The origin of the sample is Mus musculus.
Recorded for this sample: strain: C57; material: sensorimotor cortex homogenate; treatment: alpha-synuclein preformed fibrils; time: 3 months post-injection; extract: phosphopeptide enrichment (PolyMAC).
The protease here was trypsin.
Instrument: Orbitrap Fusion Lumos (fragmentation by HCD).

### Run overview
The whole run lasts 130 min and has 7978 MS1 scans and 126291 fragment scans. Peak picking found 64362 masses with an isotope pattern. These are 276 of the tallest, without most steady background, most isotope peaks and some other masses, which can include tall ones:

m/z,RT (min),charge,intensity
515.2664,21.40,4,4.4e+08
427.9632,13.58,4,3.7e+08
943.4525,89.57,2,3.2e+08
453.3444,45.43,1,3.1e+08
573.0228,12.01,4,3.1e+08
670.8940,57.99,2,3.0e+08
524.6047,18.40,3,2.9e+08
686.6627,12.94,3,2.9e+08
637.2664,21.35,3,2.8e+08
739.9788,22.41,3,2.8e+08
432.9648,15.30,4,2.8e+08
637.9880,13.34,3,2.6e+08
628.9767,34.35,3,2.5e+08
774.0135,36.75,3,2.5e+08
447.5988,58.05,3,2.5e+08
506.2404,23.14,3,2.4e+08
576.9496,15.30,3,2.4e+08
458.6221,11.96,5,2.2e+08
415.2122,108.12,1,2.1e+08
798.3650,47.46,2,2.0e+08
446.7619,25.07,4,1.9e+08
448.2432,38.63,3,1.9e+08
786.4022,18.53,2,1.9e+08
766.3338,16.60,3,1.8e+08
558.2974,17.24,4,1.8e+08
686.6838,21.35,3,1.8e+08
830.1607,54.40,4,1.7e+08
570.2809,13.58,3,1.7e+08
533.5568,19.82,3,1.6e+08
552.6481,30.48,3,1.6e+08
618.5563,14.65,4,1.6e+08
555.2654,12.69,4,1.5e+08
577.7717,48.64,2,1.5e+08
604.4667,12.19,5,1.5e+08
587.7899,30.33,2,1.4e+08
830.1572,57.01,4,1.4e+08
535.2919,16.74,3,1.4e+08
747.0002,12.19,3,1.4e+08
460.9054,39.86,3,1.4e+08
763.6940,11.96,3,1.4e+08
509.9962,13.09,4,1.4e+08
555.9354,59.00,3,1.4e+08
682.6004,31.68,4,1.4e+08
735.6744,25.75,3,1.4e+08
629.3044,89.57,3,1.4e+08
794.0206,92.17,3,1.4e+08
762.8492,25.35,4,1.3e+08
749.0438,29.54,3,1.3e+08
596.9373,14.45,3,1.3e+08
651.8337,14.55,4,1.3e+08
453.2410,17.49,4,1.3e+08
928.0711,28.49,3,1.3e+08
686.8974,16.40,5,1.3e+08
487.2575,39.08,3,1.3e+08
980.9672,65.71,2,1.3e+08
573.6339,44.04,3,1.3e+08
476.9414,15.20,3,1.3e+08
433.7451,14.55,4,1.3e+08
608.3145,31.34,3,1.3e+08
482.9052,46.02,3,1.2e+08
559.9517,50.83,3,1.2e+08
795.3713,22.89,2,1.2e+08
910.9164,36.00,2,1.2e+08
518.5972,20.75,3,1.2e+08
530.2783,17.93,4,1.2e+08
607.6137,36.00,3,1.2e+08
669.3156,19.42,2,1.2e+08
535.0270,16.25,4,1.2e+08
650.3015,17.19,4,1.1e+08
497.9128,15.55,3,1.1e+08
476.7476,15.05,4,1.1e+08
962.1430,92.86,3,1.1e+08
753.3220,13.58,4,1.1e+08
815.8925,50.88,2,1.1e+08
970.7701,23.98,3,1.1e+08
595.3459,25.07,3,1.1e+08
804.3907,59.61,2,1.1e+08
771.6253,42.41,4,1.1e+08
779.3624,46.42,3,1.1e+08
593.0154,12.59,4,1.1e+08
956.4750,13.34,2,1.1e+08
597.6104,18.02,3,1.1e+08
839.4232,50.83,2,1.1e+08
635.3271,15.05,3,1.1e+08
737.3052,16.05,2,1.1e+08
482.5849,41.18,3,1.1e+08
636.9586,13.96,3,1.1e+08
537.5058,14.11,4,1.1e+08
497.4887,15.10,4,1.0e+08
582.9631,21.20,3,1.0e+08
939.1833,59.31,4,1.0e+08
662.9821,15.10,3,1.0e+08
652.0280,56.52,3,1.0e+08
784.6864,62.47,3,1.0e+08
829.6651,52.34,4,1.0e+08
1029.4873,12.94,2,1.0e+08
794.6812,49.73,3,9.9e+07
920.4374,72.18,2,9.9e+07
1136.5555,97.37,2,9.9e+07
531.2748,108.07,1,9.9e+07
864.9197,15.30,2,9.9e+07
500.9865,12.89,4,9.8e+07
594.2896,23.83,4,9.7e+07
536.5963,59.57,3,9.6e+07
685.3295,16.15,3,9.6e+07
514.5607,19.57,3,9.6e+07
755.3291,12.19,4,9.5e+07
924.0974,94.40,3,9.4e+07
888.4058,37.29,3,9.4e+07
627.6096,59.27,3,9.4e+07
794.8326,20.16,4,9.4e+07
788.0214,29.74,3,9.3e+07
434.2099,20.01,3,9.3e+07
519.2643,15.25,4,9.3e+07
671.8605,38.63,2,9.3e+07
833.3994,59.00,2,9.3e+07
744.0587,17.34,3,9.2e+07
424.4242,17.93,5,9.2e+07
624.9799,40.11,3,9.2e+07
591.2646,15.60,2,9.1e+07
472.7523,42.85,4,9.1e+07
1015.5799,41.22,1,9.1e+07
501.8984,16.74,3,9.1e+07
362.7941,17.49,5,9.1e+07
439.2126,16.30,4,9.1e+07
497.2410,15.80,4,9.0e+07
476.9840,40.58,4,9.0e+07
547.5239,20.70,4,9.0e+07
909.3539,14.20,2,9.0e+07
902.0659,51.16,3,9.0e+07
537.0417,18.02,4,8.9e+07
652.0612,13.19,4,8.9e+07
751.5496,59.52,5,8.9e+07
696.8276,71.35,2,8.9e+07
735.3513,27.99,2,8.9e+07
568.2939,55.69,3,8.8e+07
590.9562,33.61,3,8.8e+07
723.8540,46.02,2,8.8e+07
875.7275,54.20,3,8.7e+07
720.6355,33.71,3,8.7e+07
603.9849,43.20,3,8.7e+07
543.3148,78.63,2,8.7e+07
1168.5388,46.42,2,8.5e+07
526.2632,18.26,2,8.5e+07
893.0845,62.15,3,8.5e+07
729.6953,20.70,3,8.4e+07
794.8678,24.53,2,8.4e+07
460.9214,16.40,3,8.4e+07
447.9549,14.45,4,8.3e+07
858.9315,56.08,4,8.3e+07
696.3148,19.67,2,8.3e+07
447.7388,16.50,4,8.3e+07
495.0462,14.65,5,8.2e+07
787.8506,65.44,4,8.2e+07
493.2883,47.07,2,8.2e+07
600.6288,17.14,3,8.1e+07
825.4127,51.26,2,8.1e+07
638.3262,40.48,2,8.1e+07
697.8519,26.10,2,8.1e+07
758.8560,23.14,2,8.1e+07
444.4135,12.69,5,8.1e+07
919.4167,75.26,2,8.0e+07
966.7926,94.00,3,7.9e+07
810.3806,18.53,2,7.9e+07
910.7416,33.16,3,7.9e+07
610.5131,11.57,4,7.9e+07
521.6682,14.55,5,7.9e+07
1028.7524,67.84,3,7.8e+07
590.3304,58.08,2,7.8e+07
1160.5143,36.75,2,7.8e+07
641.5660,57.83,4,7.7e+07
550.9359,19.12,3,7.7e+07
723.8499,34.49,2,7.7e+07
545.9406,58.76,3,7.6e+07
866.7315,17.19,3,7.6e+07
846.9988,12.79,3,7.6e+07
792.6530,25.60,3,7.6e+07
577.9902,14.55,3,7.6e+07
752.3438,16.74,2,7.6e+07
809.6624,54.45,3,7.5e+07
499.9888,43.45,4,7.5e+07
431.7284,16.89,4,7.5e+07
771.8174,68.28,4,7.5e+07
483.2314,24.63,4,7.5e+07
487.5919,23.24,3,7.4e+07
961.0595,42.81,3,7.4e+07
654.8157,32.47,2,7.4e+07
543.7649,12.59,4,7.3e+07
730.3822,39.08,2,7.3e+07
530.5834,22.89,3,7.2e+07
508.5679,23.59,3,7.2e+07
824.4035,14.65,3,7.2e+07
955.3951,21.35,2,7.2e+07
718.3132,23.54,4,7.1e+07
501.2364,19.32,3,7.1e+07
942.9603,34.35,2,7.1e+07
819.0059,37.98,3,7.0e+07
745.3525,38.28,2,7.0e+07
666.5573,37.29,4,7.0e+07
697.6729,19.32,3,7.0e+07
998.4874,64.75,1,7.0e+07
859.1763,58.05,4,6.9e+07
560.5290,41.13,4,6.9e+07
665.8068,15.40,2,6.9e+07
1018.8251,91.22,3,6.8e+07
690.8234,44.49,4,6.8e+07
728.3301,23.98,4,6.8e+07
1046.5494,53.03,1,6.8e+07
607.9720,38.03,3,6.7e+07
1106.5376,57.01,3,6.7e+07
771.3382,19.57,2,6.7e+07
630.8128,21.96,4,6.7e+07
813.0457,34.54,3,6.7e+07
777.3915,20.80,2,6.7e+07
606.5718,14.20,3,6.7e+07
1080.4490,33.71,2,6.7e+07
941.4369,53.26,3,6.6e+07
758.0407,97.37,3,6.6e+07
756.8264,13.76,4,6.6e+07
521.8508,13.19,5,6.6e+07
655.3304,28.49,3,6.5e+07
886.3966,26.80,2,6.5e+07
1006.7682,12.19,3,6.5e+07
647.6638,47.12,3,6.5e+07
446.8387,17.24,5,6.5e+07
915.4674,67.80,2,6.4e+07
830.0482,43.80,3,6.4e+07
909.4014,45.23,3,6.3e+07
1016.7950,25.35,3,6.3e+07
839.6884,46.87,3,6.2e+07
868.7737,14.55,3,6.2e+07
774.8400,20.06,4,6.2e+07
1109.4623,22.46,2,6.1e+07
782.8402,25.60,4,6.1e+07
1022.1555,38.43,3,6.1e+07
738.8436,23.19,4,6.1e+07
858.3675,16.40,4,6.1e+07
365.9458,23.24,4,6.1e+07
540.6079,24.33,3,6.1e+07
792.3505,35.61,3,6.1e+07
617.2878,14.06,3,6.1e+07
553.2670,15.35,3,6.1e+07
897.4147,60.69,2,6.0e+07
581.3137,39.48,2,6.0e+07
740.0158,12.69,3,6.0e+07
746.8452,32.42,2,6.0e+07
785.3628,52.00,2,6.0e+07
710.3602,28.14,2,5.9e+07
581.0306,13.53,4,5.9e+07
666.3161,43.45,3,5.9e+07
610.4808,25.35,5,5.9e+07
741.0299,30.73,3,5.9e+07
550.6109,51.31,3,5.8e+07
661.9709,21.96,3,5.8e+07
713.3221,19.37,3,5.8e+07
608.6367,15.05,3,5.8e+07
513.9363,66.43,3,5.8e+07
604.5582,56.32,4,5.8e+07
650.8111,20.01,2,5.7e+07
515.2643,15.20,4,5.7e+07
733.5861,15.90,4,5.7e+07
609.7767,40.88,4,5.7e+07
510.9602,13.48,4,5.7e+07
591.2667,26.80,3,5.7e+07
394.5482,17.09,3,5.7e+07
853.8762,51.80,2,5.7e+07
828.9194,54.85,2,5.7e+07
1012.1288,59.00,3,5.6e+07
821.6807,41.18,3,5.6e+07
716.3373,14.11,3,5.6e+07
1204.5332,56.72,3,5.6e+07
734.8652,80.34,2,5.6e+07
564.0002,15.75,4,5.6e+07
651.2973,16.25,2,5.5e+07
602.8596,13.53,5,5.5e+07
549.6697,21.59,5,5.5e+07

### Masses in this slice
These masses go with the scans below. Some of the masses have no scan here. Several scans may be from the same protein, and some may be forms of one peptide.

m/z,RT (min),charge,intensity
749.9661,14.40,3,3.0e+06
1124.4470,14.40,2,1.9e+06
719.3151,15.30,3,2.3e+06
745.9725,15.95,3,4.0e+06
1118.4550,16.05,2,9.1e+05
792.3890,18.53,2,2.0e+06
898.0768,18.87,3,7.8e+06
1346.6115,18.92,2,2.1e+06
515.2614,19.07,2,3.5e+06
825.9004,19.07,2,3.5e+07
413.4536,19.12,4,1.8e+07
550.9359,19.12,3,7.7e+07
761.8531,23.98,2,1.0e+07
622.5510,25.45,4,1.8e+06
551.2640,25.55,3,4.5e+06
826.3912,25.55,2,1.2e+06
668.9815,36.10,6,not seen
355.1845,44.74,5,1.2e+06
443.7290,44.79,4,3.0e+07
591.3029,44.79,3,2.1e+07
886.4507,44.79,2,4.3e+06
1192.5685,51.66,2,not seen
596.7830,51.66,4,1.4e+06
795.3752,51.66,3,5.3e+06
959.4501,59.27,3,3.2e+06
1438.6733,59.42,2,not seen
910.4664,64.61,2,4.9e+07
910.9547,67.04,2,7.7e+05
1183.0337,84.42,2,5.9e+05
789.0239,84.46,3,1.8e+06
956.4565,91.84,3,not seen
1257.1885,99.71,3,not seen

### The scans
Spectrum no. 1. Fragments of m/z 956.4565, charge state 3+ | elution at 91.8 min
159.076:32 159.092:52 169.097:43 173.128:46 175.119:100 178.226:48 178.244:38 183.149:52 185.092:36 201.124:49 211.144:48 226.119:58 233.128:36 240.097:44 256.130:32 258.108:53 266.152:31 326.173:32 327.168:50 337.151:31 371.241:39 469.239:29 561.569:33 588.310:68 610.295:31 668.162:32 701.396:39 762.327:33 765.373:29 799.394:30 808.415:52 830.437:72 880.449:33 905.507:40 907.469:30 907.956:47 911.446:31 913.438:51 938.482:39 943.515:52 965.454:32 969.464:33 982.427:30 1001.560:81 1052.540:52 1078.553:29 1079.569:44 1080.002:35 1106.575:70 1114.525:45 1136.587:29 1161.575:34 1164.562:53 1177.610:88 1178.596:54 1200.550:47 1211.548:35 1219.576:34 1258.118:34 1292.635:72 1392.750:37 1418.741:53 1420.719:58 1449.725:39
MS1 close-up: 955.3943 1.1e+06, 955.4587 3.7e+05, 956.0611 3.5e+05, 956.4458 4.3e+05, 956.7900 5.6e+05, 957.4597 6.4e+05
Peak identities: {"y1+": 175.119, "y5++": 266.152, "y6+": 588.310, "y7+": 701.396, "y8+": 830.437, "y9+": 943.515, "y10+": 1106.575, "y11+": 1177.610, "y12+": 1292.635, "y13+": 1420.719, "y21++": 1200.550, "y24+++": 913.438, "b2+": 258.108, "b2-H2O+": 240.097, "b3-H2O+": 337.151, "b10-H2O+": 1211.548, "a3+": 327.168, "int. PLD": 326.173}
What it could be:
#1 EQPLDEEMKEAFQN(+0.98)AYLELGGLGER [90%]

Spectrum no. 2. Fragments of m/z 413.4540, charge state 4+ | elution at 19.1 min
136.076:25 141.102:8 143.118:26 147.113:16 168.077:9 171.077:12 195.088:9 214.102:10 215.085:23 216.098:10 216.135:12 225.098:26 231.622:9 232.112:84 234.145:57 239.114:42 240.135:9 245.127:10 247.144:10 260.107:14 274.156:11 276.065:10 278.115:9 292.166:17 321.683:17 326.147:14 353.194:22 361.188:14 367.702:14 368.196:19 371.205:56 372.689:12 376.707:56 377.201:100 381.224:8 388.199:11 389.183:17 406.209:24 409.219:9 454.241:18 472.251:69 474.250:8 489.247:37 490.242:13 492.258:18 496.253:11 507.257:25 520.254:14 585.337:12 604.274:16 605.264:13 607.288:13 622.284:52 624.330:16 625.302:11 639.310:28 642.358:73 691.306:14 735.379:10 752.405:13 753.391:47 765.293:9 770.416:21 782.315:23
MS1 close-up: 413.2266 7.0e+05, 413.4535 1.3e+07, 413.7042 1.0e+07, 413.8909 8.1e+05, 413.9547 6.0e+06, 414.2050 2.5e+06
Peak identities: {"y1+": 147.113, "y2+": 234.145, "y3+": 371.205, "y4+": 472.251, "y5+": 585.337, "y6+": 642.358, "y6++": 321.683, "y7+": 770.416, "b2+": 292.166, "b3+": 406.209, "b4+": 507.257, "b5+": 622.284, "b6+": 782.315, "y2-H2O+": 216.135, "y3-H2O+": 353.194, "y4-H2O+": 454.241, "y7-H2O+": 752.405, "y7-NH3+": 753.391, "y7-H2O++": 376.707, "y7-NH3++": 377.201, "b2-H2O+": 274.156, "b3-H2O+": 388.199, "b3-NH3+": 389.183, "b4-H2O+": 489.247, "b4-H2O++": 245.127, "b5-H2O+": 604.274, "b6-NH3+": 765.293, "int. NT": 216.098, "int. HS": 225.098, "int. C(+57.02)V-CO": 232.112, "int. TH": 239.114, "int. C(+57.02)V": 260.107, "int. DC(+57.02)": 276.065, "int. YN": 278.115, "int. THS": 326.147, "int. GLTH": 409.219, "imm Y": 136.076}
What it could be:
#1 KYNTDC(+57.02)VQGLTHSK [99%]

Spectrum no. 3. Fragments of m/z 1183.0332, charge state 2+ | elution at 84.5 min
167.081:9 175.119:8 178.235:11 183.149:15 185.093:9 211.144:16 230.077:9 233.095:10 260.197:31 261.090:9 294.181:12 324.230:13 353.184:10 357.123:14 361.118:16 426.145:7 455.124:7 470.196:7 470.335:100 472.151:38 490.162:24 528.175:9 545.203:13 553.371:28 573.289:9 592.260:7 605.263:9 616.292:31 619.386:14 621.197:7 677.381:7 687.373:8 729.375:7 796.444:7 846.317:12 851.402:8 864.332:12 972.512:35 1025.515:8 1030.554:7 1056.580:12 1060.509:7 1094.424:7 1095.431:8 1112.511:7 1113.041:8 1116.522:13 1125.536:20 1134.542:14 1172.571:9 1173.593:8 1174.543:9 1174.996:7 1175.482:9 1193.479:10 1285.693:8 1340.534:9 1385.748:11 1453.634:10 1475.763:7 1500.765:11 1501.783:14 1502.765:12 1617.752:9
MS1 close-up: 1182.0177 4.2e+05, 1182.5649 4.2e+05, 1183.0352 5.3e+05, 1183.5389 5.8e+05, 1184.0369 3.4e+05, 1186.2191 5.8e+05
Peak identities: {"y2+": 260.197, "y4+": 470.335, "y8+": 1025.515, "y9+": 1172.571, "b2+": 261.090, "b4+": 490.162, "b5+": 621.197, "b7+": 864.332, "b9+": 1094.424, "b10+": 1193.479, "b11+": 1340.534, "b12+": 1453.634, "y5-H3PO4+": 553.371, "b3-H2O+": 357.123, "b4-H2O+": 472.151, "b7-H2O+": 846.317, "b10-H2O+": 1175.482, "a2+": 233.095, "int. PL-CO": 183.149, "int. PL": 211.144, "int. ND": 230.077, "int. PLL": 324.230, "int. MND": 361.118, "b9+ 13C": 1095.431}
What it could be:
#1 EMNDMKDTEVFIC(+57.02)TT(+79.97)PLLK [95%]
#2 EMNDMKDTEVFIC(+57.02)T(+79.97)TPLLK [5%]
The peaks do not settle the modification site.

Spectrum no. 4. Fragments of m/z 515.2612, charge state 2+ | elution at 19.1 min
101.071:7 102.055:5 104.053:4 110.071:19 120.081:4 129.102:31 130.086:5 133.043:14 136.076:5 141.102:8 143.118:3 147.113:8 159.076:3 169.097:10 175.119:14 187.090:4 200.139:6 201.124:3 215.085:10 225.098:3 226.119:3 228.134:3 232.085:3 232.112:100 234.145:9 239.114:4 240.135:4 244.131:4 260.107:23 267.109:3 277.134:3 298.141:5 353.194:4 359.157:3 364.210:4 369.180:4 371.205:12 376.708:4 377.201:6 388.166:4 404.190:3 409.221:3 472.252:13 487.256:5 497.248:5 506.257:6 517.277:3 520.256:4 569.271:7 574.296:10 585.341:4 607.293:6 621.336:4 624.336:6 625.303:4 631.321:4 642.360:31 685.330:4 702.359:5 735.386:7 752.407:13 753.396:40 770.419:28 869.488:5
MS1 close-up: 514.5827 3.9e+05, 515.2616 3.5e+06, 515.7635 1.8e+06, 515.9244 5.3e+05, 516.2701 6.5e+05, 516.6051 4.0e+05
Against scan 2, the neutral mass is about 621.28 Da lighter. Recurring here: that scan's y1+, y2+, y3+, y4+, y5+, y6+ and y7+.
Peak identities: {"y1+": 147.113, "y2+": 234.145, "y3+": 371.205, "y4+": 472.252, "y5+": 585.341, "y6+": 642.360, "y7+": 770.419, "y8+": 869.488, "b2+": 260.107, "b3+": 388.166, "y1-H2O+": 129.102, "y1-NH3+": 130.086, "y3-H2O+": 353.194, "y7-H2O+": 752.407, "y7-NH3+": 753.396, "y7-H2O++": 376.708, "y7-NH3++": 377.201, "a1+": 133.043, "a2+": 232.112, "prec-H2O++": 506.257, "int. VQ-CO": 200.139, "int. HS": 225.098, "int. VQ": 228.134, "int. TH": 239.114, "int. GLTH": 409.221, "imm Q": 101.071, "imm H": 110.071}
What it could be:
#1 C(+57.02)VQGLTHSK [99%]

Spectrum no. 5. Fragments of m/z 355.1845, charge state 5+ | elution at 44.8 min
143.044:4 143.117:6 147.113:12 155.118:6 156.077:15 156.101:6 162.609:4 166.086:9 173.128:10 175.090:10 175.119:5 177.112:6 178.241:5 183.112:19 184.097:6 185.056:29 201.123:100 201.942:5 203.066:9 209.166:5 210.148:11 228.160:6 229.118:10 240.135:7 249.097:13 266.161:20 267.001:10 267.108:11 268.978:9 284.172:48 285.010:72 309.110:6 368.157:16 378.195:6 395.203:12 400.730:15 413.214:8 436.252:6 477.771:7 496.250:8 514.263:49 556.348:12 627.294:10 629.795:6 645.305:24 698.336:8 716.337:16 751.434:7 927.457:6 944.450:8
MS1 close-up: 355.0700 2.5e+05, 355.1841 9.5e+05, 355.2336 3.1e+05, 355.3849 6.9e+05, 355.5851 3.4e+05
Peak identities: {"y1+": 147.113, "y2+": 284.172, "y3+": 413.214, "y4+": 514.263, "y5+": 645.305, "y6+": 716.337, "y8+": 944.450, "b2+": 229.118, "y2-H2O+": 266.161, "y3-H2O+": 395.203, "y4-H2O+": 496.250, "y5-H2O+": 627.294, "a2+": 201.123, "int. EH-H2O": 249.097, "int. EH": 267.108, "int. TEH": 368.157}
What it could be:
#1 DLDDLKKEVAMTEHK [99%]

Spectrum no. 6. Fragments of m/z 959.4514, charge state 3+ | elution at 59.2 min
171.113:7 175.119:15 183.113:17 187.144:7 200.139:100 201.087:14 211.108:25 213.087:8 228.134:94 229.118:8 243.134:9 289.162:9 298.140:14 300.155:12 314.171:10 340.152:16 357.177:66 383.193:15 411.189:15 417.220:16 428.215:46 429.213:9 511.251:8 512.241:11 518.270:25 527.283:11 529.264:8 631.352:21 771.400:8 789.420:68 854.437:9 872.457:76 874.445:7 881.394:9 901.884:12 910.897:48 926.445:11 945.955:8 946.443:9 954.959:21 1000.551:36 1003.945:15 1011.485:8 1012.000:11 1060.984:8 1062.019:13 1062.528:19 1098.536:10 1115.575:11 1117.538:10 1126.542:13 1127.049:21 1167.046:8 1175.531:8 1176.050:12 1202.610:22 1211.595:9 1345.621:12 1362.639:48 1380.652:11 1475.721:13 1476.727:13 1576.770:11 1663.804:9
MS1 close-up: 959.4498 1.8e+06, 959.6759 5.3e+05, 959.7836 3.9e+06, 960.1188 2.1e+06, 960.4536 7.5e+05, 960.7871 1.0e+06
Peak identities: {"y1+": 175.119, "y2+": 289.162, "y3+": 417.220, "y4+": 518.270, "y5+": 631.352, "y7+": 789.420, "y9+": 1098.536, "y15++": 881.394, "y18++": 1003.945, "y21++": 1175.531, "b2+": 228.134, "b3+": 357.177, "b4+": 428.215, "b5+": 527.283, "b15+": 1576.770, "b16+": 1663.804, "y8-H3PO4+": 872.457, "y9-H3PO4+": 1000.551, "y12-H3PO4+": 1362.639, "y13-H3PO4+": 1475.721, "y17-H3PO4++": 926.445, "y18-H3PO4++": 954.959, "y20-H3PO4++": 1062.019, "y21-H3PO4++": 1126.542, "y23-H3PO4++": 1211.595, "b2-NH3+": 211.108, "b3-NH3+": 340.152, "b4-NH3+": 411.189, "a2+": 200.139, "int. AV": 171.113, "int. EA": 201.087, "int. VE": 229.118, "int. LE": 243.134, "int. EAV": 300.155, "int. LEA": 314.171, "y20-H3PO4++ 13C": 1062.528, "y21-H3PO4++ 13C": 1127.049, "y13-H3PO4+ 13C": 1476.727}
What it could be:
#1 NLEAVETLGSTSTIC(+57.02)SDKT(+79.97)GTLTQNR [85%]
#2 NLEAVETLGSTSTIC(+57.02)SDKTGT(+79.97)LTQNR [15%]
The peaks do not settle the modification site.

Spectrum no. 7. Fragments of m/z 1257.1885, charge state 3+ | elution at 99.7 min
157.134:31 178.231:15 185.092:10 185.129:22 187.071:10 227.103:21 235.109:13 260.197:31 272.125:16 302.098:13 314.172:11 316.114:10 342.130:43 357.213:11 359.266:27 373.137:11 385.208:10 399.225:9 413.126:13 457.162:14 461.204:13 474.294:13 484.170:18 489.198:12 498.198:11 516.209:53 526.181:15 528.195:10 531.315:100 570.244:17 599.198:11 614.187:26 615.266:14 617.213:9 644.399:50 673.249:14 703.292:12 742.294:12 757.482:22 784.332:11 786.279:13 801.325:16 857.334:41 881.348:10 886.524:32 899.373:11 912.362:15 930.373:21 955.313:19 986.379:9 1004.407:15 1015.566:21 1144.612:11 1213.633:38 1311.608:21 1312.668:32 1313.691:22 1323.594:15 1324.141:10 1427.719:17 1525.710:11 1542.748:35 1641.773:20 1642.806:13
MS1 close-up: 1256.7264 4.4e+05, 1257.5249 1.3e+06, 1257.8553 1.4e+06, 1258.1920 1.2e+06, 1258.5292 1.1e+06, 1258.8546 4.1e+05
Peak identities: {"y2+": 260.197, "y3+": 359.266, "y4+": 474.294, "y5+": 531.315, "y6+": 644.399, "y7+": 757.482, "y8+": 886.524, "y9+": 1015.566, "y10+": 1144.612, "y11+": 1311.608, "y13+": 1525.710, "b2+": 185.129, "b3+": 314.172, "y11-H3PO4+": 1213.633, "y13-H3PO4+": 1427.719, "y14-H3PO4+": 1542.748, "b9-NH3+": 912.362, "a2+": 157.134, "int. GE": 187.071, "int. EP": 227.103, "int. FS": 235.109, "int. GDV": 272.125, "int. EAD": 316.114, "int. DEP": 342.130, "int. GEAD": 373.137, "int. LGDV": 385.208, "int. LLGD": 399.225, "int. PEDF": 489.198, "int. PS(+79.97)FSD": 614.187, "int. PEDFVD": 703.292}
What it could be:
#1 ALENGEADEPS(+79.97)FSDPEDFVDDVS(+79.97)EEELLGDVLK [50%]
#2 ALENGEADEPSFS(+79.97)DPEDFVDDVS(+79.97)EEELLGDVLK [40%]
The peaks do not settle the modification site.

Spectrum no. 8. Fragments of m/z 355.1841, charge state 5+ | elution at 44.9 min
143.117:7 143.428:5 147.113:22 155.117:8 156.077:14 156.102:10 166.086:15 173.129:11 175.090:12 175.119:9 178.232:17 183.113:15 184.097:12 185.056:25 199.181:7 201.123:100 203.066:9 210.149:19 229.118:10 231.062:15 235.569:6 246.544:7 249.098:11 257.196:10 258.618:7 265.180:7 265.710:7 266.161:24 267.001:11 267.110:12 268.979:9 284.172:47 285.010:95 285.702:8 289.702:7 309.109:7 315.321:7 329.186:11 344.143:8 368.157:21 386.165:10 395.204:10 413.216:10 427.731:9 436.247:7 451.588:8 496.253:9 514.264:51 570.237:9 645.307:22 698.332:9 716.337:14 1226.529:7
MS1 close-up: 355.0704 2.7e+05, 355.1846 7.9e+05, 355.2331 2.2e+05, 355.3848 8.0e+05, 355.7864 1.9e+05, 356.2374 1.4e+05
The same precursor as scan 5 and at about the same time. Shared peaks include that scan's b2+, y1+, y2+, y3+, y4+, y5+ and y6+.
Peak identities: {"y1+": 147.113, "y2+": 284.172, "y3+": 413.216, "y4+": 514.264, "y5+": 645.307, "y6+": 716.337, "b2+": 229.118, "b3+": 344.143, "y2-H2O+": 266.161, "y3-H2O+": 395.204, "y4-H2O+": 496.253, "y6-H2O+": 698.332, "a2+": 201.123, "int. TEH": 368.157}
What it could be:
#1 DLDDLKKEVAMTEHK [99%]

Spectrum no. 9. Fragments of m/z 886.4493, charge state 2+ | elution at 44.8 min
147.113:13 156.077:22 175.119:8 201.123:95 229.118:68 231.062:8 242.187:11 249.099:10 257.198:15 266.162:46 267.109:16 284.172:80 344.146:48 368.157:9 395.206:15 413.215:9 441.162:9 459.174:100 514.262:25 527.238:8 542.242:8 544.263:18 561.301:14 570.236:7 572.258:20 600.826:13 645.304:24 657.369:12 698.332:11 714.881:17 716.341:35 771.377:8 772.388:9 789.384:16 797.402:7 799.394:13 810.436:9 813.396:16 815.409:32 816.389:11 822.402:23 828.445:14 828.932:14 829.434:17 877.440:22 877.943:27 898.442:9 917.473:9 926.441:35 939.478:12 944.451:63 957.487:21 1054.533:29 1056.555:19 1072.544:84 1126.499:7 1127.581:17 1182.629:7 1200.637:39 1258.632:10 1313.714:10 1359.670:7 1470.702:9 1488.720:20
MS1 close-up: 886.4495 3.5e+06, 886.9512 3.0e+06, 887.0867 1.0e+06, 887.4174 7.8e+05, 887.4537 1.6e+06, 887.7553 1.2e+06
Same neutral mass as scan 8, at another charge and at about the same time. The peaks in common include that scan's b2+, b3+, y1+, y2+, y3+, y4+, y5+ and y6+.
Peak identities: {"y1+": 147.113, "y2+": 284.172, "y3+": 413.215, "y4+": 514.262, "y5+": 645.304, "y6+": 716.341, "y7+": 815.409, "y8+": 944.451, "y9+": 1072.544, "y10+": 1200.637, "y10++": 600.826, "y11+": 1313.714, "y11++": 657.369, "y12++": 714.881, "y13++": 772.388, "y14++": 828.932, "b2+": 229.118, "b3+": 344.146, "b4+": 459.174, "b5+": 572.258, "b7+": 828.445, "b8+": 957.487, "b9+": 1056.555, "b10+": 1127.581, "b11+": 1258.632, "b12+": 1359.670, "b13+": 1488.720, "b14++": 813.396, "y2-H2O+": 266.162, "y3-H2O+": 395.206, "y6-H2O+": 698.332, "y7-H2O+": 797.402, "y8-H2O+": 926.441, "y9-H2O+": 1054.533, "y10-H2O+": 1182.629, "b4-H2O+": 441.162, "b7-H2O+": 810.436, "b8-H2O+": 939.478, "b13-H2O+": 1470.702, "a2+": 201.123, "a5+": 544.263, "prec-H2O++": 877.440, "prec-NH3++": 877.943, "int. DD": 231.062, "int. LK": 242.187, "int. EH-H2O": 249.099, "int. KK": 257.198, "int. EH": 267.109, "int. TEH": 368.157, "y14++ 13C": 829.434}
What it could be:
#1 DLDDLKKEVAMTEHK [99%]

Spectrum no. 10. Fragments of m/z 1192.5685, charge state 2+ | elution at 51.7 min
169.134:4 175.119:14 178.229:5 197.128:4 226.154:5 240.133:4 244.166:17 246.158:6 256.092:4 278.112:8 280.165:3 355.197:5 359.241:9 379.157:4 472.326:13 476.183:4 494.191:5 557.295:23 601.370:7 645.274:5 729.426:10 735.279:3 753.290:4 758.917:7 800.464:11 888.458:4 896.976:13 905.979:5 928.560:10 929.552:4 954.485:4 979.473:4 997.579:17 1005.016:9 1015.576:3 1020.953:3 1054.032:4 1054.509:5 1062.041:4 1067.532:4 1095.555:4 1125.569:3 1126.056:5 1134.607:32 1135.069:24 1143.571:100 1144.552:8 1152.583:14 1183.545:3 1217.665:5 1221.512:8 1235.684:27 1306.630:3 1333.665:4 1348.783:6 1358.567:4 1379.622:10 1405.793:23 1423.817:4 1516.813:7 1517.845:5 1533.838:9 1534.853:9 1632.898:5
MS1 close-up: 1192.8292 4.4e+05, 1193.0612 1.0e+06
Peak identities: {"y1+": 175.119, "y2+": 246.158, "y3+": 359.241, "y4+": 472.326, "y5+": 601.370, "y6+": 729.426, "y7+": 800.464, "y8+": 928.560, "y9+": 1095.555, "y11+": 1333.665, "b2+": 278.112, "b3+": 379.157, "b4+": 494.191, "b6+": 753.290, "b11++": 645.274, "y9-H3PO4+": 997.579, "y11-H3PO4+": 1235.684, "y12-H3PO4+": 1348.783, "y13-H3PO4+": 1405.793, "y14-H3PO4+": 1533.838, "y15-H3PO4+": 1632.898, "y16-H3PO4++": 896.976, "y17-H3PO4++": 954.485, "y18-H3PO4++": 1005.016, "y19-H3PO4++": 1062.041, "b4-H2O+": 476.183, "b6-H2O+": 735.279, "b12-H3PO4+": 1358.567, "prec-H3PO4++": 1143.571, "prec-H2O++": 1183.545, "y14-H3PO4+ 13C": 1534.853}
What it could be:
#1 YNTDC(+57.02)VQGLTHS(+79.97)KAQEILAR [85%]
#2 another sequence or form [15%]

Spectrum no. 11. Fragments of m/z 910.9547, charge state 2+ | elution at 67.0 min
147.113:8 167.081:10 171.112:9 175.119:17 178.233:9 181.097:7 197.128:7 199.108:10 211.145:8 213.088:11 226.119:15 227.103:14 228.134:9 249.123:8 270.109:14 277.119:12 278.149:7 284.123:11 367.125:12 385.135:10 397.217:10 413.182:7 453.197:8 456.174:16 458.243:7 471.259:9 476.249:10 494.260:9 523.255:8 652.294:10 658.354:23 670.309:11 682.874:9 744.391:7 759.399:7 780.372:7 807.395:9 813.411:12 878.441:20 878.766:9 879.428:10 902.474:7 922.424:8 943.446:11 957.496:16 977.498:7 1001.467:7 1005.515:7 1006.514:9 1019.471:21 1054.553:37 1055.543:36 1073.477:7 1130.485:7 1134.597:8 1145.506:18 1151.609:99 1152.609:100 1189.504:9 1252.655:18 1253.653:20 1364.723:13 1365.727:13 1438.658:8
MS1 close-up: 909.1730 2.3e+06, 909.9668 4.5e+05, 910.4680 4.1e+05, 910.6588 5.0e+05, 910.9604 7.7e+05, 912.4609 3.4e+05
Peak identities: {"y1+": 147.113, "y5+": 658.354, "y6+": 759.399, "y8+": 957.496, "y9+": 1054.553, "y10+": 1151.609, "y11+": 1252.655, "y12+": 1365.727, "b3+": 270.109, "b4+": 385.135, "b5+": 456.174, "b7+": 670.309, "y10-NH3+": 1134.597, "b4-H2O+": 367.125, "b7-H2O+": 652.294, "b10-H2O+": 943.446, "int. PN(+0.98)A": 284.123, "int. PEW": 413.182, "int. PPPTT": 494.260, "y10+ 13C": 1152.609, "y11+ 13C": 1253.653}
What it could be:
#1 DGPN(+0.98)ALTPPPTTPEWVK [98%]

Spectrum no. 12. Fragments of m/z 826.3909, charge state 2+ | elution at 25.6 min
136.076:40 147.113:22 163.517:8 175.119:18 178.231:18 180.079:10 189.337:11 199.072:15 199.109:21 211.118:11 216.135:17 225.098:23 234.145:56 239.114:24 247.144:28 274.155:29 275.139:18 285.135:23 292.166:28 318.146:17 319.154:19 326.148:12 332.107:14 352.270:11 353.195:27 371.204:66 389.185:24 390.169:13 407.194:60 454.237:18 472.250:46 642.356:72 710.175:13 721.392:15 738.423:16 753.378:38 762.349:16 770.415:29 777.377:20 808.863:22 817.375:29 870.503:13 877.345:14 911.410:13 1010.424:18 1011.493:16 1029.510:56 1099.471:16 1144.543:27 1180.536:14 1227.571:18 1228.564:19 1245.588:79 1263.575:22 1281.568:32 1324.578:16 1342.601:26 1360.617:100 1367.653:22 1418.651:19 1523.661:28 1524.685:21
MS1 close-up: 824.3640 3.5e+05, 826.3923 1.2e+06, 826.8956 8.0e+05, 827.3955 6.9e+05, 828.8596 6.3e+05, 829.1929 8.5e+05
Compared with scan 2, this peptide measures about 0.98 Da heavier. The peaks in common include scan 2's b2+, y1+, y2+, y3+, y4+, y6+ and y7+. Moved by the same mass: that scan's b3+ to 407.194.
Peak identities: {"y1+": 147.113, "y2+": 234.145, "y3+": 371.204, "y4+": 472.250, "y6+": 642.356, "y7+": 770.415, "y9+": 1029.510, "y10+": 1144.543, "y11+": 1245.588, "y12+": 1360.617, "y13+": 1523.661, "y13++": 762.349, "b2+": 292.166, "b3+": 407.194, "b8+": 1010.424, "b10+": 1180.536, "b11+": 1281.568, "b12+": 1418.651, "y2-H2O+": 216.135, "y3-H2O+": 353.195, "y4-H2O+": 454.237, "y9-H2O+": 1011.493, "y11-H2O+": 1227.571, "y11-NH3+": 1228.564, "y12-H2O+": 1342.601, "b2-H2O+": 274.155, "b2-NH3+": 275.139, "b3-H2O+": 389.185, "b3-NH3+": 390.169, "b11-H2O+": 1263.575, "prec-H2O++": 817.375, "int. TH-CO": 211.118, "int. HS": 225.098, "int. TH": 239.114, "int. THS": 326.148, "int. N(+0.98)TD": 332.107, "imm Y": 136.076}
What it could be:
#1 KYN(+0.98)TDC(+57.02)VQGLTHSK [99%]

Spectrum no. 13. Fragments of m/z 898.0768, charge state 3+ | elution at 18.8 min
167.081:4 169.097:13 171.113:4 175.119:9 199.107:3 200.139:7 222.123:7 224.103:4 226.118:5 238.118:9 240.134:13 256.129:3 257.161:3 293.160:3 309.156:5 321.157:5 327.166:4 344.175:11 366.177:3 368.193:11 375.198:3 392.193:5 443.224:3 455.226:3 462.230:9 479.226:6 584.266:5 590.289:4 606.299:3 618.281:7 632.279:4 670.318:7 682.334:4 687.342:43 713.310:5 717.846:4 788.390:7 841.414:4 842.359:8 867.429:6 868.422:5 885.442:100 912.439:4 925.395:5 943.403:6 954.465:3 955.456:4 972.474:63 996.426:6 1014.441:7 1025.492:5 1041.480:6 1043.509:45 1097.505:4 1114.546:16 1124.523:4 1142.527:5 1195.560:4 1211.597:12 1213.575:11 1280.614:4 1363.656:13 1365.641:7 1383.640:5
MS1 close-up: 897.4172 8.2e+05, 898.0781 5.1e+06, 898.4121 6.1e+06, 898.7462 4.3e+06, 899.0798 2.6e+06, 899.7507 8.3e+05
Peak identities: {"y1+": 175.119, "y3+": 375.198, "y4+": 462.230, "y5+": 590.289, "y6+": 687.342, "y6++": 344.175, "y7+": 788.390, "y8+": 885.442, "y8++": 443.224, "y9+": 972.474, "y10+": 1043.509, "y11+": 1114.546, "y12+": 1211.597, "y12++": 606.299, "b2+": 200.139, "b9+": 912.439, "b10+": 1041.480, "b11+": 1142.527, "b12+": 1213.575, "y6-NH3+": 670.318, "y8-H2O+": 867.429, "y8-NH3+": 868.422, "y9-H2O+": 954.465, "y10-H2O+": 1025.492, "y13-H3PO4+": 1280.614, "b11-H2O+": 1124.523, "b12-H2O+": 1195.560, "b14-H3PO4+": 1383.640, "int. PA": 169.097, "int. PT-CO": 171.113, "int. PT": 199.107, "int. PQ": 226.118, "int. ASP-H2O": 238.118, "int. PAA": 240.134, "int. ASP": 256.129, "int. TPQ-H2O": 309.156, "int. TPQ": 327.166, "int. PAAQ": 368.193, "int. PAAQS": 455.226, "int. PAAQSE": 584.266}
What it could be:
#1 AKPAAQSEEETATS(+79.97)PAASPTPQSAER [90%]
#2 AKPAAQSEEETAT(+79.97)SPAASPTPQSAER [10%]
The peaks do not settle the modification site.

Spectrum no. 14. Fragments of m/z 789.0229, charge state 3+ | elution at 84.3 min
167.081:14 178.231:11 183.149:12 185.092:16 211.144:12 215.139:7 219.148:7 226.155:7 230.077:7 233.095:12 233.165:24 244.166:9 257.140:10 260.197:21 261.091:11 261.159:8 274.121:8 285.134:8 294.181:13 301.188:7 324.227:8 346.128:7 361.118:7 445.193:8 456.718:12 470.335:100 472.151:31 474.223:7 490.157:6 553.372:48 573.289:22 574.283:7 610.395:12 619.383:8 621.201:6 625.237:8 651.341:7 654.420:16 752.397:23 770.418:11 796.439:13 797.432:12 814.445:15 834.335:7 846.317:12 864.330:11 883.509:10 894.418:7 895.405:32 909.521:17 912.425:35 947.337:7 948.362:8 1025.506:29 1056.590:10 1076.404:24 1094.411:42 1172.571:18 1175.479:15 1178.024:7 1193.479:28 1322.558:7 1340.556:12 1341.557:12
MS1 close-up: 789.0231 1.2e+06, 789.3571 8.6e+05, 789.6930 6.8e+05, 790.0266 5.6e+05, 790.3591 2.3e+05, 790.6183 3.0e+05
Same neutral mass as scan 3, at another charge and at about the same time. Shared peaks include scan 3's b7+, b9+, b10+, b11+, y2+, y4+, y8+ and y9+.
Peak identities: {"y2+": 260.197, "y4+": 470.335, "y5+": 651.341, "y6+": 752.397, "y7+": 912.425, "y7++": 456.718, "y8+": 1025.506, "y9+": 1172.571, "b2+": 261.091, "b4+": 490.157, "b5+": 621.201, "b7+": 864.330, "b9+": 1094.411, "b10+": 1193.479, "b11+": 1340.556, "b15++": 948.362, "y5-H3PO4+": 553.372, "y6-H3PO4+": 654.420, "y7-H3PO4+": 814.445, "y7-H2O+": 894.418, "y7-NH3+": 895.405, "b4-H2O+": 472.151, "b7-H2O+": 846.317, "b9-H2O+": 1076.404, "b10-H2O+": 1175.479, "b11-H2O+": 1322.558, "a2+": 233.095, "int. PL-CO": 183.149, "int. PL": 211.144, "int. ND": 230.077, "int. FI-CO": 233.165, "int. FI": 261.159, "int. IC(+57.02)": 274.121, "int. PLL": 324.227, "int. MND": 361.118, "int. DTEV": 445.193, "b11+ 13C": 1341.557}
What it could be:
#1 EMNDMKDTEVFIC(+57.02)TT(+79.97)PLLK [99%]

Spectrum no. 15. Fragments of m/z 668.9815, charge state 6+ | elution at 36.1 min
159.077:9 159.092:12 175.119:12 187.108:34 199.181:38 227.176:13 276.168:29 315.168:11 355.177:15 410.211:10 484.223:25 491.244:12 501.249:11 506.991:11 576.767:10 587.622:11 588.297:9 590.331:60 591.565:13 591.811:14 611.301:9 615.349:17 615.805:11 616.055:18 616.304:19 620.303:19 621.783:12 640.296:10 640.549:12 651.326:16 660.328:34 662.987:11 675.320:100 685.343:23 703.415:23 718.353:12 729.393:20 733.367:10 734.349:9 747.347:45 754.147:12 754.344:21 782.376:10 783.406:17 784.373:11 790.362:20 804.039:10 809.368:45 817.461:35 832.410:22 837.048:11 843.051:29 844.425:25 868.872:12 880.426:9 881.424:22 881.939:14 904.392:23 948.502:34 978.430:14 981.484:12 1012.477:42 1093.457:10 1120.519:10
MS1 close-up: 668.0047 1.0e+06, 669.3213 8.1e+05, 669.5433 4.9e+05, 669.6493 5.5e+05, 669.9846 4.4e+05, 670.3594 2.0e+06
Peak identities: {"y1+": 175.119, "y2+": 276.168, "y5+": 615.349, "y6+": 729.393, "y7+": 844.425, "y8+": 981.484, "y8++": 491.244, "y10++": 621.783, "y17++": 1012.477, "y17+++": 675.320, "y19++": 1120.519, "y19+++": 747.347, "y20+++": 790.362, "y21+++": 809.368, "y22+++": 843.051, "b2+": 227.176, "b13++": 685.343, "b9-H2O+": 948.502, "b14-NH3++": 733.367, "b15-H2O++": 783.406, "a2+": 199.181, "int. SA": 159.077}
What it could be:
#1 IISAHGC(+57.02)KVDNSSLTGESEPQTRSPDC(+57.02)THDNPLETR [90%]

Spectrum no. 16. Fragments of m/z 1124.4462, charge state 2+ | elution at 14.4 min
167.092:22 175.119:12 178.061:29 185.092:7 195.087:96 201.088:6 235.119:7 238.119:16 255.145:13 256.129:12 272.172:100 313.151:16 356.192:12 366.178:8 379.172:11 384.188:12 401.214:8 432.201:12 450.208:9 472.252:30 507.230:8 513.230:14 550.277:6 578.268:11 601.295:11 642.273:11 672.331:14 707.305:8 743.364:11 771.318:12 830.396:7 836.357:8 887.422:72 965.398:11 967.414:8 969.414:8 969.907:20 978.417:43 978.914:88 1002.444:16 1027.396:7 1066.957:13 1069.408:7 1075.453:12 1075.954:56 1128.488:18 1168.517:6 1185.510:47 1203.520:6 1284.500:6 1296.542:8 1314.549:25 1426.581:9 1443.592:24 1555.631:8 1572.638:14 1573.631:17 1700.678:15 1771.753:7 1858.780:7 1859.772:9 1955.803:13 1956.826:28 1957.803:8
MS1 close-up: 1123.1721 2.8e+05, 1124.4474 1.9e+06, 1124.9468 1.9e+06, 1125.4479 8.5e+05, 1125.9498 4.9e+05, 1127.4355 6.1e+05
Peak identities: {"y1+": 175.119, "y2+": 272.172, "y3+": 401.214, "y4+": 472.252, "y5+": 601.295, "y6+": 672.331, "y7+": 743.364, "y8+": 830.396, "y9+": 887.422, "y10+": 1002.444, "y21++": 1027.396, "b2+": 195.087, "b4+": 379.172, "b5+": 450.208, "b6+": 507.230, "b7+": 578.268, "b8+": 707.305, "b9+": 836.357, "b10+": 965.398, "y2-NH3+": 255.145, "y3-NH3+": 384.188, "y12-H3PO4+": 1128.488, "y13-H3PO4+": 1185.510, "y14-H3PO4+": 1314.549, "y15-H3PO4+": 1443.592, "y16-H3PO4+": 1572.638, "y18-H3PO4+": 1700.678, "y19-H3PO4+": 1771.753, "y20-H3PO4+": 1858.780, "y21-H3PO4+": 1955.803, "y21-H3PO4++": 978.417, "b5-H2O+": 432.201, "a2+": 167.092, "prec-H3PO4++": 1075.453, "int. PS": 185.092, "int. AE": 201.088, "int. HP": 235.119, "int. PSA-H2O": 238.119, "int. PSA": 256.129, "int. PSAG": 313.151, "int. PSAGAE": 513.230, "y21-H3PO4++ 13C": 978.914, "y16-H3PO4+ 13C": 1573.631, "y20-H3PO4+ 13C": 1859.772}
What it could be:
#1 GHPSAGAEEEGGS(+79.97)DGSAAEAEPR [99%]

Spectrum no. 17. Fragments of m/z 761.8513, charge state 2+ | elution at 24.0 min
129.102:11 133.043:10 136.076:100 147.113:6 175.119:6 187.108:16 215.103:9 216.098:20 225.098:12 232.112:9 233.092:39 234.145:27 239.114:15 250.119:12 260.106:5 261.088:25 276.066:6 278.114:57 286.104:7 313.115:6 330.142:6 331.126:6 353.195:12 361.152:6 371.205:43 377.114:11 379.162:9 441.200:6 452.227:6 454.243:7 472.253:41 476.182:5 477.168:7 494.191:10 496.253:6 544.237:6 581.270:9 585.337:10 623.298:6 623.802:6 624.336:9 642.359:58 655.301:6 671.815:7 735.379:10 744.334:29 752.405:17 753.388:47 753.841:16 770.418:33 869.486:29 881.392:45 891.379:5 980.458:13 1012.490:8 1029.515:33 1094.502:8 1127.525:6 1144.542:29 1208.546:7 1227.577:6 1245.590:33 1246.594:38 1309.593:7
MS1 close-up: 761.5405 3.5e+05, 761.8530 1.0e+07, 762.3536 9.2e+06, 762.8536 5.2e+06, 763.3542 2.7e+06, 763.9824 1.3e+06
Against scan 2, this peptide measures about 128.10 Da lighter. Shared peaks include scan 2's y1+, y2+, y3+, y4+, y5+, y6+ and y7+. Shifted by that mass: that scan's b3+ to 278.114 (b2+ here), b4+ to 379.162 (b3+ here), b5+ to 494.191 (b4+ here).
Peak identities: {"y1+": 147.113, "y2+": 234.145, "y3+": 371.205, "y4+": 472.253, "y5+": 585.337, "y6+": 642.359, "y7+": 770.418, "y8+": 869.486, "y9+": 1029.515, "y10+": 1144.542, "y11+": 1245.590, "y11++": 623.298, "b2+": 278.114, "b3+": 379.162, "b4+": 494.191, "y1-H2O+": 129.102, "y3-H2O+": 353.195, "y4-H2O+": 454.243, "y7-H2O+": 752.405, "y7-NH3+": 753.388, "y9-NH3+": 1012.490, "y10-NH3+": 1127.525, "y11-H2O+": 1227.577, "y12-NH3++": 671.815, "b2-H2O+": 260.106, "b2-NH3+": 261.088, "b3-H2O+": 361.152, "b4-H2O+": 476.182, "b4-NH3+": 477.168, "a2+": 250.119, "int. NT": 216.098, "int. HS": 225.098, "int. TH": 239.114, "int. DC(+57.02)": 276.066, "int. NTD-H2O": 313.115, "int. NTD": 331.126, "int. TDC(+57.02)": 377.114, "imm C(cam)": 133.043, "imm Y": 136.076, "y11++ 13C": 623.802, "y11+ 13C": 1246.594}
What it could be:
#1 YNTDC(+57.02)VQGLTHSK [99%]
Likely also present: DVTNNVHYENYR (2+, m/z 762.35): y1+ 175.119, b2+ 215.103, y3+ 452.227, b5+ 544.237, y4+ 581.270, y5+ 744.334, y6+ 881.392, y7+ 980.458, y8+ 1094.502, y9+ 1208.546, y10+ 1309.593

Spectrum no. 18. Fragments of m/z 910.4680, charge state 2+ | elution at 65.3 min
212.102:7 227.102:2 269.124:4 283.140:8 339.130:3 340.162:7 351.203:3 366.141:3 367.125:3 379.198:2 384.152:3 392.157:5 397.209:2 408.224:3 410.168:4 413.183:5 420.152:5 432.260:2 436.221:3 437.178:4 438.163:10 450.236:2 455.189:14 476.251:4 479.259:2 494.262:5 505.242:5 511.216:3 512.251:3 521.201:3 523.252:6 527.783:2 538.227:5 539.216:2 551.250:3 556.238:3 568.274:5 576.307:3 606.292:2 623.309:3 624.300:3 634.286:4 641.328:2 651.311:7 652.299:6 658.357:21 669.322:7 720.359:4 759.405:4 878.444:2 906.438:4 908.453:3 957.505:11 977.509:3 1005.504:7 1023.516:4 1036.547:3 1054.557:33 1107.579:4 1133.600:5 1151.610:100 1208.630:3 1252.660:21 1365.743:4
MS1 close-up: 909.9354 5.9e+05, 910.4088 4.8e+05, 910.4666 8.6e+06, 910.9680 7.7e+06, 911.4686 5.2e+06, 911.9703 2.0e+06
Relative to scan 11, this peptide measures about 0.97 Da lighter. Recurring here: that scan's y5+, y6+, y8+, y9+, y10+, y11+ and y12+. Moved by the same mass: that scan's b4+ to 384.152, b5+ to 455.189, b7+ to 669.322.
Peak identities: {"y3+": 432.260, "y5+": 658.357, "y6+": 759.405, "y8+": 957.505, "y8++": 479.259, "y9+": 1054.557, "y9++": 527.783, "y10+": 1151.610, "y10++": 576.307, "y11+": 1252.660, "y12+": 1365.743, "b4+": 384.152, "b5+": 455.189, "b6+": 568.274, "b7+": 669.322, "y5-NH3+": 641.328, "y9-H2O+": 1036.547, "y10-H2O+": 1133.600, "b4-H2O+": 366.141, "b4-NH3+": 367.125, "b5-H2O+": 437.178, "b5-NH3+": 438.163, "b6-NH3+": 551.250, "b7-H2O+": 651.311, "b7-NH3+": 652.299, "int. PN": 212.102, "int. PE": 227.102, "int. GPN": 269.124, "int. PNA": 283.140, "int. GPNA": 340.162, "int. PPTT": 397.209, "int. PEW": 413.183, "int. PPPTT": 494.262, "int. PEWV": 512.251}
What it could be:
#1 DGPNALTPPPTTPEWVK [99%]

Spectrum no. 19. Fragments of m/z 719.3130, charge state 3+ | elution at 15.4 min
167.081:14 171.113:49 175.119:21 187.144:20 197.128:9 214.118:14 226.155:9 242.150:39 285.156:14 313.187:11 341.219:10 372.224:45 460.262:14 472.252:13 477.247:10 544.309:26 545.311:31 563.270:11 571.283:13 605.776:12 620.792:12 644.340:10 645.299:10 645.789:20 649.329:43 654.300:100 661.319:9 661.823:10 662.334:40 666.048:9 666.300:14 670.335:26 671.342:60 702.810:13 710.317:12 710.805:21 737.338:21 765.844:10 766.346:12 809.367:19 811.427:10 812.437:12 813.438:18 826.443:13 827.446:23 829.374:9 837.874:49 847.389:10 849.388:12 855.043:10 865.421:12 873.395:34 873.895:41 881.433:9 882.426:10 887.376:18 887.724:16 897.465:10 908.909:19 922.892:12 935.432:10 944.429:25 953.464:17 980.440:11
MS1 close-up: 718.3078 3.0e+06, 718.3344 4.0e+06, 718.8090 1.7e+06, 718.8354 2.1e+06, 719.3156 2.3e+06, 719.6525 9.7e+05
Peak identities: {"y1+": 175.119, "y3+": 460.262, "y8+": 953.464, "y10++": 605.776, "y11++": 654.300, "b2+": 171.113, "b3+": 242.150, "b4+": 313.187, "y7-NH3+": 849.388, "y11-H2O++": 645.299, "y11-NH3++": 645.789, "y13-H3PO4++": 737.338, "y14-H3PO4++": 765.844, "y15-H3PO4++": 809.367, "y16-H3PO4++": 837.874, "y17-H3PO4++": 873.395, "y18-H3PO4++": 908.909, "y19-H3PO4++": 944.429, "int. AAA": 214.118, "int. AAAA": 285.156, "int. PGHDR": 563.270, "y14-H3PO4++ 13C": 766.346, "y17-H3PO4++ 13C": 873.895}
What it could be:
#1 VAAAAGSGPS(+79.97)PPC(+57.02)SPGHDRER [90%]

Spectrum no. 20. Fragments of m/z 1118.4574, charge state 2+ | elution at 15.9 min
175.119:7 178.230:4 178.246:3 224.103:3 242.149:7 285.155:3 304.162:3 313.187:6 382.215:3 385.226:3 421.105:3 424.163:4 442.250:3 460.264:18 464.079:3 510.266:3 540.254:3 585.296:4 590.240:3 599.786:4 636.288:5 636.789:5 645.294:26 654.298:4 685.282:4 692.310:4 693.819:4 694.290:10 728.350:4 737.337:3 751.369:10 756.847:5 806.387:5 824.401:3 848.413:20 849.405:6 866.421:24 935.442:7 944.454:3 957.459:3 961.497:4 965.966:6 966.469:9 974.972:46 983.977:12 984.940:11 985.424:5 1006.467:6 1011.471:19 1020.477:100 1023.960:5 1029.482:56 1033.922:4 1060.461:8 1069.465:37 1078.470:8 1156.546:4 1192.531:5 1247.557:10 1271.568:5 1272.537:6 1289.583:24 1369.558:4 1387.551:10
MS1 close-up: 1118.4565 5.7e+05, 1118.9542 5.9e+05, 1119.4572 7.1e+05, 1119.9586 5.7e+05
Against scan 19, this peptide measures about 79.98 Da heavier. Recurring here: scan 19's b3+, b4+, y1+ and y3+. Moved by the same mass, divided by the ion's charge: scan 19's y11++ to 694.290.
Peak identities: {"y1+": 175.119, "y2+": 304.162, "y3+": 460.264, "y7+": 866.421, "y11+": 1387.551, "y11++": 694.290, "b3+": 242.149, "b4+": 313.187, "b8+": 585.296, "y3-H2O+": 442.250, "y7-NH3+": 849.405, "y8-H3PO4+": 935.442, "y10-H3PO4+": 1192.531, "y11-H3PO4+": 1289.583, "y11-H3PO4++": 645.294, "y11-H2O++": 685.282, "b7-H2O+": 510.266, "b10-H3PO4+": 751.369, "b11-H3PO4+": 848.413, "b15-H3PO4+": 1369.558, "prec-H3PO4++": 1069.465, "int. AAAA": 285.155, "int. PGHDRE": 692.310}
What it could be:
#1 VAAAAGSGPS(+79.97)PPC(+57.02)S(+79.97)PGHDRER [95%]
#2 VAAAAGS(+79.97)GPSPPC(+57.02)S(+79.97)PGHDRER [5%]
The peaks do not settle the modification site.

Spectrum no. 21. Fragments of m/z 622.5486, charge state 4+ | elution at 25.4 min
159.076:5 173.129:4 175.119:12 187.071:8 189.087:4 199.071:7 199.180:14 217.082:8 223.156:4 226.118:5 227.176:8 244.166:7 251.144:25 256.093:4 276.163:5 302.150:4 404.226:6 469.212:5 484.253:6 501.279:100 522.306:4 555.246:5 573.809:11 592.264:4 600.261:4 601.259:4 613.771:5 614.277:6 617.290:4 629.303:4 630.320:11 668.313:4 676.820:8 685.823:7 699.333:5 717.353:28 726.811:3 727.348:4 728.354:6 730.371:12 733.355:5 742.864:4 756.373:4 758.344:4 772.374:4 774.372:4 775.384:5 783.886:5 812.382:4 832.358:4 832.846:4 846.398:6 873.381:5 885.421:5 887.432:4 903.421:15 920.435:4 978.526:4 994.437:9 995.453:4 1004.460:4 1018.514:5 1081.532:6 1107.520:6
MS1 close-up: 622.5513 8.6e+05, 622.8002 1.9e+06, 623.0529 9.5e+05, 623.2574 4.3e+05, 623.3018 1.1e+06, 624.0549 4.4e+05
Against scan 15, the neutral mass is about 1521.68 Da lighter. The peaks in common include that scan's b2+, y1+ and y2+.
Peak identities: {"y1+": 175.119, "y2+": 276.163, "y3+": 404.226, "y4+": 501.279, "y4++": 251.144, "y5+": 630.320, "y6+": 717.353, "y7+": 846.398, "y8+": 903.421, "y9+": 1004.460, "b2+": 227.176, "b5+": 522.306, "b13++": 685.823, "y4-NH3+": 484.253, "b13-H2O++": 676.820, "b14-H2O++": 733.355, "b15-H2O++": 783.886, "b18-H2O++": 920.435, "a2+": 199.180, "int. SA": 159.076, "int. GE": 187.071, "int. ES-CO": 189.087, "int. ES-H2O": 199.071, "int. ES": 217.082, "int. PQ": 226.118}
What it could be:
#1 IISAHGC(+57.02)KVDN(+0.98)SSLTGESEPQTR [90%]

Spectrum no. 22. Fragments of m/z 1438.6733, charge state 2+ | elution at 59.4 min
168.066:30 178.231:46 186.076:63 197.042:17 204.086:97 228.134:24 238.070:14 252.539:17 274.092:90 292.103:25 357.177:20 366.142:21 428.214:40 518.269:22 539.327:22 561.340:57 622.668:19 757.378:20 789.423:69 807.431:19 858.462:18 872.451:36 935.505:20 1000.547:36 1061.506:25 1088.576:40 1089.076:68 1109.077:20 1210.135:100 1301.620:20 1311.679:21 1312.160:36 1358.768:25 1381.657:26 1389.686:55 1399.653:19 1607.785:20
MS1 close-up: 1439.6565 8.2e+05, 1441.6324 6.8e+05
The same neutral mass as scan 6, in a different charge state and at about the same time. The peaks in common include that scan's b2+, b3+, b4+, y4+ and y7+.
Peak identities: {"y4+": 518.269, "y7+": 789.423, "y25++": 1381.657, "b2+": 228.134, "b3+": 357.177, "b4+": 428.214, "b7+": 757.378, "y8-H3PO4+": 872.451, "y9-H3PO4+": 1000.547, "prec-H3PO4++": 1389.686}
What it could be:
#1 NLEAVETLGSTSTIC(+57.02)SDKT(+79.97)GTLTQNR [80%]
#2 NLEAVETLGSTSTIC(+57.02)SDKTGT(+79.97)LTQNR [5%]
#3 another sequence or form [15%]
The peaks do not settle the modification site.

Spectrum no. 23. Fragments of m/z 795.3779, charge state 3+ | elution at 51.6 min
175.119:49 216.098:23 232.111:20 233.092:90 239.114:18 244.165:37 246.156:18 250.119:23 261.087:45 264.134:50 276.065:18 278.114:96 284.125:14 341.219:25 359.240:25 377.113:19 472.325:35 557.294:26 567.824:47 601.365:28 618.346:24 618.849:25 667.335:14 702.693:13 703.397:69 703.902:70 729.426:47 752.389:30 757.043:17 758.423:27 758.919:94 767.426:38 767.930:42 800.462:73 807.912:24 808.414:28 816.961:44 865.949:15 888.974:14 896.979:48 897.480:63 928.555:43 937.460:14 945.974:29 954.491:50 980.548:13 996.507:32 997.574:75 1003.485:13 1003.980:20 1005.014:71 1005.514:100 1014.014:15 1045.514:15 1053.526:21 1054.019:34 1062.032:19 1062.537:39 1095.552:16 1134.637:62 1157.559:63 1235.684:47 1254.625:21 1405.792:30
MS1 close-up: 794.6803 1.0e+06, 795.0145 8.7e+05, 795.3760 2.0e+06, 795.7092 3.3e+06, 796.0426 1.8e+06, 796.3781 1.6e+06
Same neutral mass as scan 10, in a different charge state and at about the same time. Recurring here: that scan's y2+, y3+, y4+, y5+, y6+, y7+, y8+ and y9+.
Peak identities: {"y1+": 175.119, "y2+": 246.156, "y3+": 359.240, "y4+": 472.325, "y5+": 601.365, "y6+": 729.426, "y7+": 800.462, "y8+": 928.555, "y9+": 1095.552, "y11++": 667.335, "y13++": 752.389, "y15++": 865.949, "y16++": 945.974, "y17++": 1003.485, "b2+": 278.114, "y9-H3PO4+": 997.574, "y10-H3PO4+": 1134.637, "y10-H3PO4++": 567.824, "y11-H3PO4+": 1235.684, "y11-H3PO4++": 618.346, "y13-H3PO4+": 1405.792, "y13-H3PO4++": 703.397, "y14-H3PO4++": 767.426, "y15-H3PO4++": 816.961, "y16-H3PO4++": 896.979, "y16-NH3++": 937.460, "y17-H3PO4++": 954.491, "y18-H3PO4++": 1005.014, "y19-H3PO4++": 1062.032, "b2-NH3+": 261.087, "a2+": 250.119, "int. NT": 216.098, "int. TH": 239.114, "int. DC(+57.02)": 276.065, "int. TDC(+57.02)": 377.113, "y11-H3PO4++ 13C": 618.849, "y13-H3PO4++ 13C": 703.902, "y14-H3PO4++ 13C": 767.930, "y16-H3PO4++ 13C": 897.480, "y17++ 13C": 1003.980, "y18-H3PO4++ 13C": 1005.514, "y19-H3PO4++ 13C": 1062.537}
What it could be:
#1 YNTDC(+57.02)VQGLTHS(+79.97)KAQEILAR [99%]

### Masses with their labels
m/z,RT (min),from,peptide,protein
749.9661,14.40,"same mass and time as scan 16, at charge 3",GHPSAGAEEEGGS(+79.97)DGSAAEAEPR,Eif3b
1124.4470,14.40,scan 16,GHPSAGAEEEGGS(+79.97)DGSAAEAEPR,Eif3b
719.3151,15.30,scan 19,VAAAAGSGPS(+79.97)PPC(+57.02)SPGHDRER,Pi4k2a
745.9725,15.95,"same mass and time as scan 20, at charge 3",VAAAAGSGPS(+79.97)PPC(+57.02)S(+79.97)PGHDRER (site uncertain),Pi4k2a
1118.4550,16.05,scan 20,VAAAAGSGPS(+79.97)PPC(+57.02)S(+79.97)PGHDRER (site uncertain),Pi4k2a
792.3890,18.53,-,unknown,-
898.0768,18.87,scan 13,AKPAAQSEEETATS(+79.97)PAASPTPQSAER (site uncertain),Eif3b
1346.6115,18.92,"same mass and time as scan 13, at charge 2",AKPAAQSEEETATS(+79.97)PAASPTPQSAER (site uncertain),Eif3b
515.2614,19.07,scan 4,C(+57.02)VQGLTHSK,Atp1a3
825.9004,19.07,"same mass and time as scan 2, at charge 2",KYNTDC(+57.02)VQGLTHSK,Atp1a3
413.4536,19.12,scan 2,KYNTDC(+57.02)VQGLTHSK,Atp1a3
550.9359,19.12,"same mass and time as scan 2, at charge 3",KYNTDC(+57.02)VQGLTHSK,Atp1a3
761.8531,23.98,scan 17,YNTDC(+57.02)VQGLTHSK,Atp1a3
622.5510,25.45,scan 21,IISAHGC(+57.02)KVDN(+0.98)SSLTGESEPQTR,Atp1a3
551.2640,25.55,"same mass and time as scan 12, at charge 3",KYN(+0.98)TDC(+57.02)VQGLTHSK,Atp1a3
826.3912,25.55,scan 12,KYN(+0.98)TDC(+57.02)VQGLTHSK,Atp1a3
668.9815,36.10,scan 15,IISAHGC(+57.02)KVDNSSLTGESEPQTRSPDC(+57.02)THDNPLETR,Atp1a3
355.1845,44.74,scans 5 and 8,DLDDLKKEVAMTEHK,Atp1a3
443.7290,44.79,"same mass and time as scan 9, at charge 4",DLDDLKKEVAMTEHK,Atp1a3
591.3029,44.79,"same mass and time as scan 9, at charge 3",DLDDLKKEVAMTEHK,Atp1a3
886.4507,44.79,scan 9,DLDDLKKEVAMTEHK,Atp1a3
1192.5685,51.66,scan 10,YNTDC(+57.02)VQGLTHS(+79.97)KAQEILAR,Atp1a3
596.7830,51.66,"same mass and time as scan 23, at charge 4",YNTDC(+57.02)VQGLTHS(+79.97)KAQEILAR,Atp1a3
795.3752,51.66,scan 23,YNTDC(+57.02)VQGLTHS(+79.97)KAQEILAR,Atp1a3
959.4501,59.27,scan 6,NLEAVETLGSTSTIC(+57.02)SDKT(+79.97)GTLTQNR (site uncertain),Atp1a3 (or a close relative)
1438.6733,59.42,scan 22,NLEAVETLGSTSTIC(+57.02)SDKT(+79.97)GTLTQNR (site uncertain),Atp1a3 (or a close relative)
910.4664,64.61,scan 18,DGPNALTPPPTTPEWVK,Atp1a3 (or a close relative)
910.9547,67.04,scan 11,DGPN(+0.98)ALTPPPTTPEWVK,Atp1a3 (or a close relative)
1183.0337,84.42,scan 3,EMNDMKDTEVFIC(+57.02)TT(+79.97)PLLK (site uncertain),Nt5c
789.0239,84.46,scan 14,EMNDMKDTEVFIC(+57.02)TT(+79.97)PLLK,Nt5c
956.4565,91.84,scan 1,EQPLDEEMKEAFQN(+0.98)AYLELGGLGER,Atp1a3
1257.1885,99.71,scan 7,ALENGEADEPS(+79.97)FSDPEDFVDDVS(+79.97)EEELLGDVLK (site uncertain),Eif3b

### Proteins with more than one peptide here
- Scans 1, 2, 4, 5, 6, 8, 9, 10, 11, 12, 15, 17, 18, 21, 22 and 23: 10 peptides of Sodium/potassium-transporting ATPase subunit alpha-3 (Atp1a3, Q6PIC6). These scans cover residues 21-35, 44-81, 195-230, 350-375 and 517-541 of its 1013 residues. 2 of the peptides could also come from a close relative.
- Scans 7, 13 and 16: 3 peptides of Eukaryotic translation initiation factor 3 subunit B (Eif3b, Q8JZQ9). These scans cover residues 62-87 and 108-163 of its 803 residues.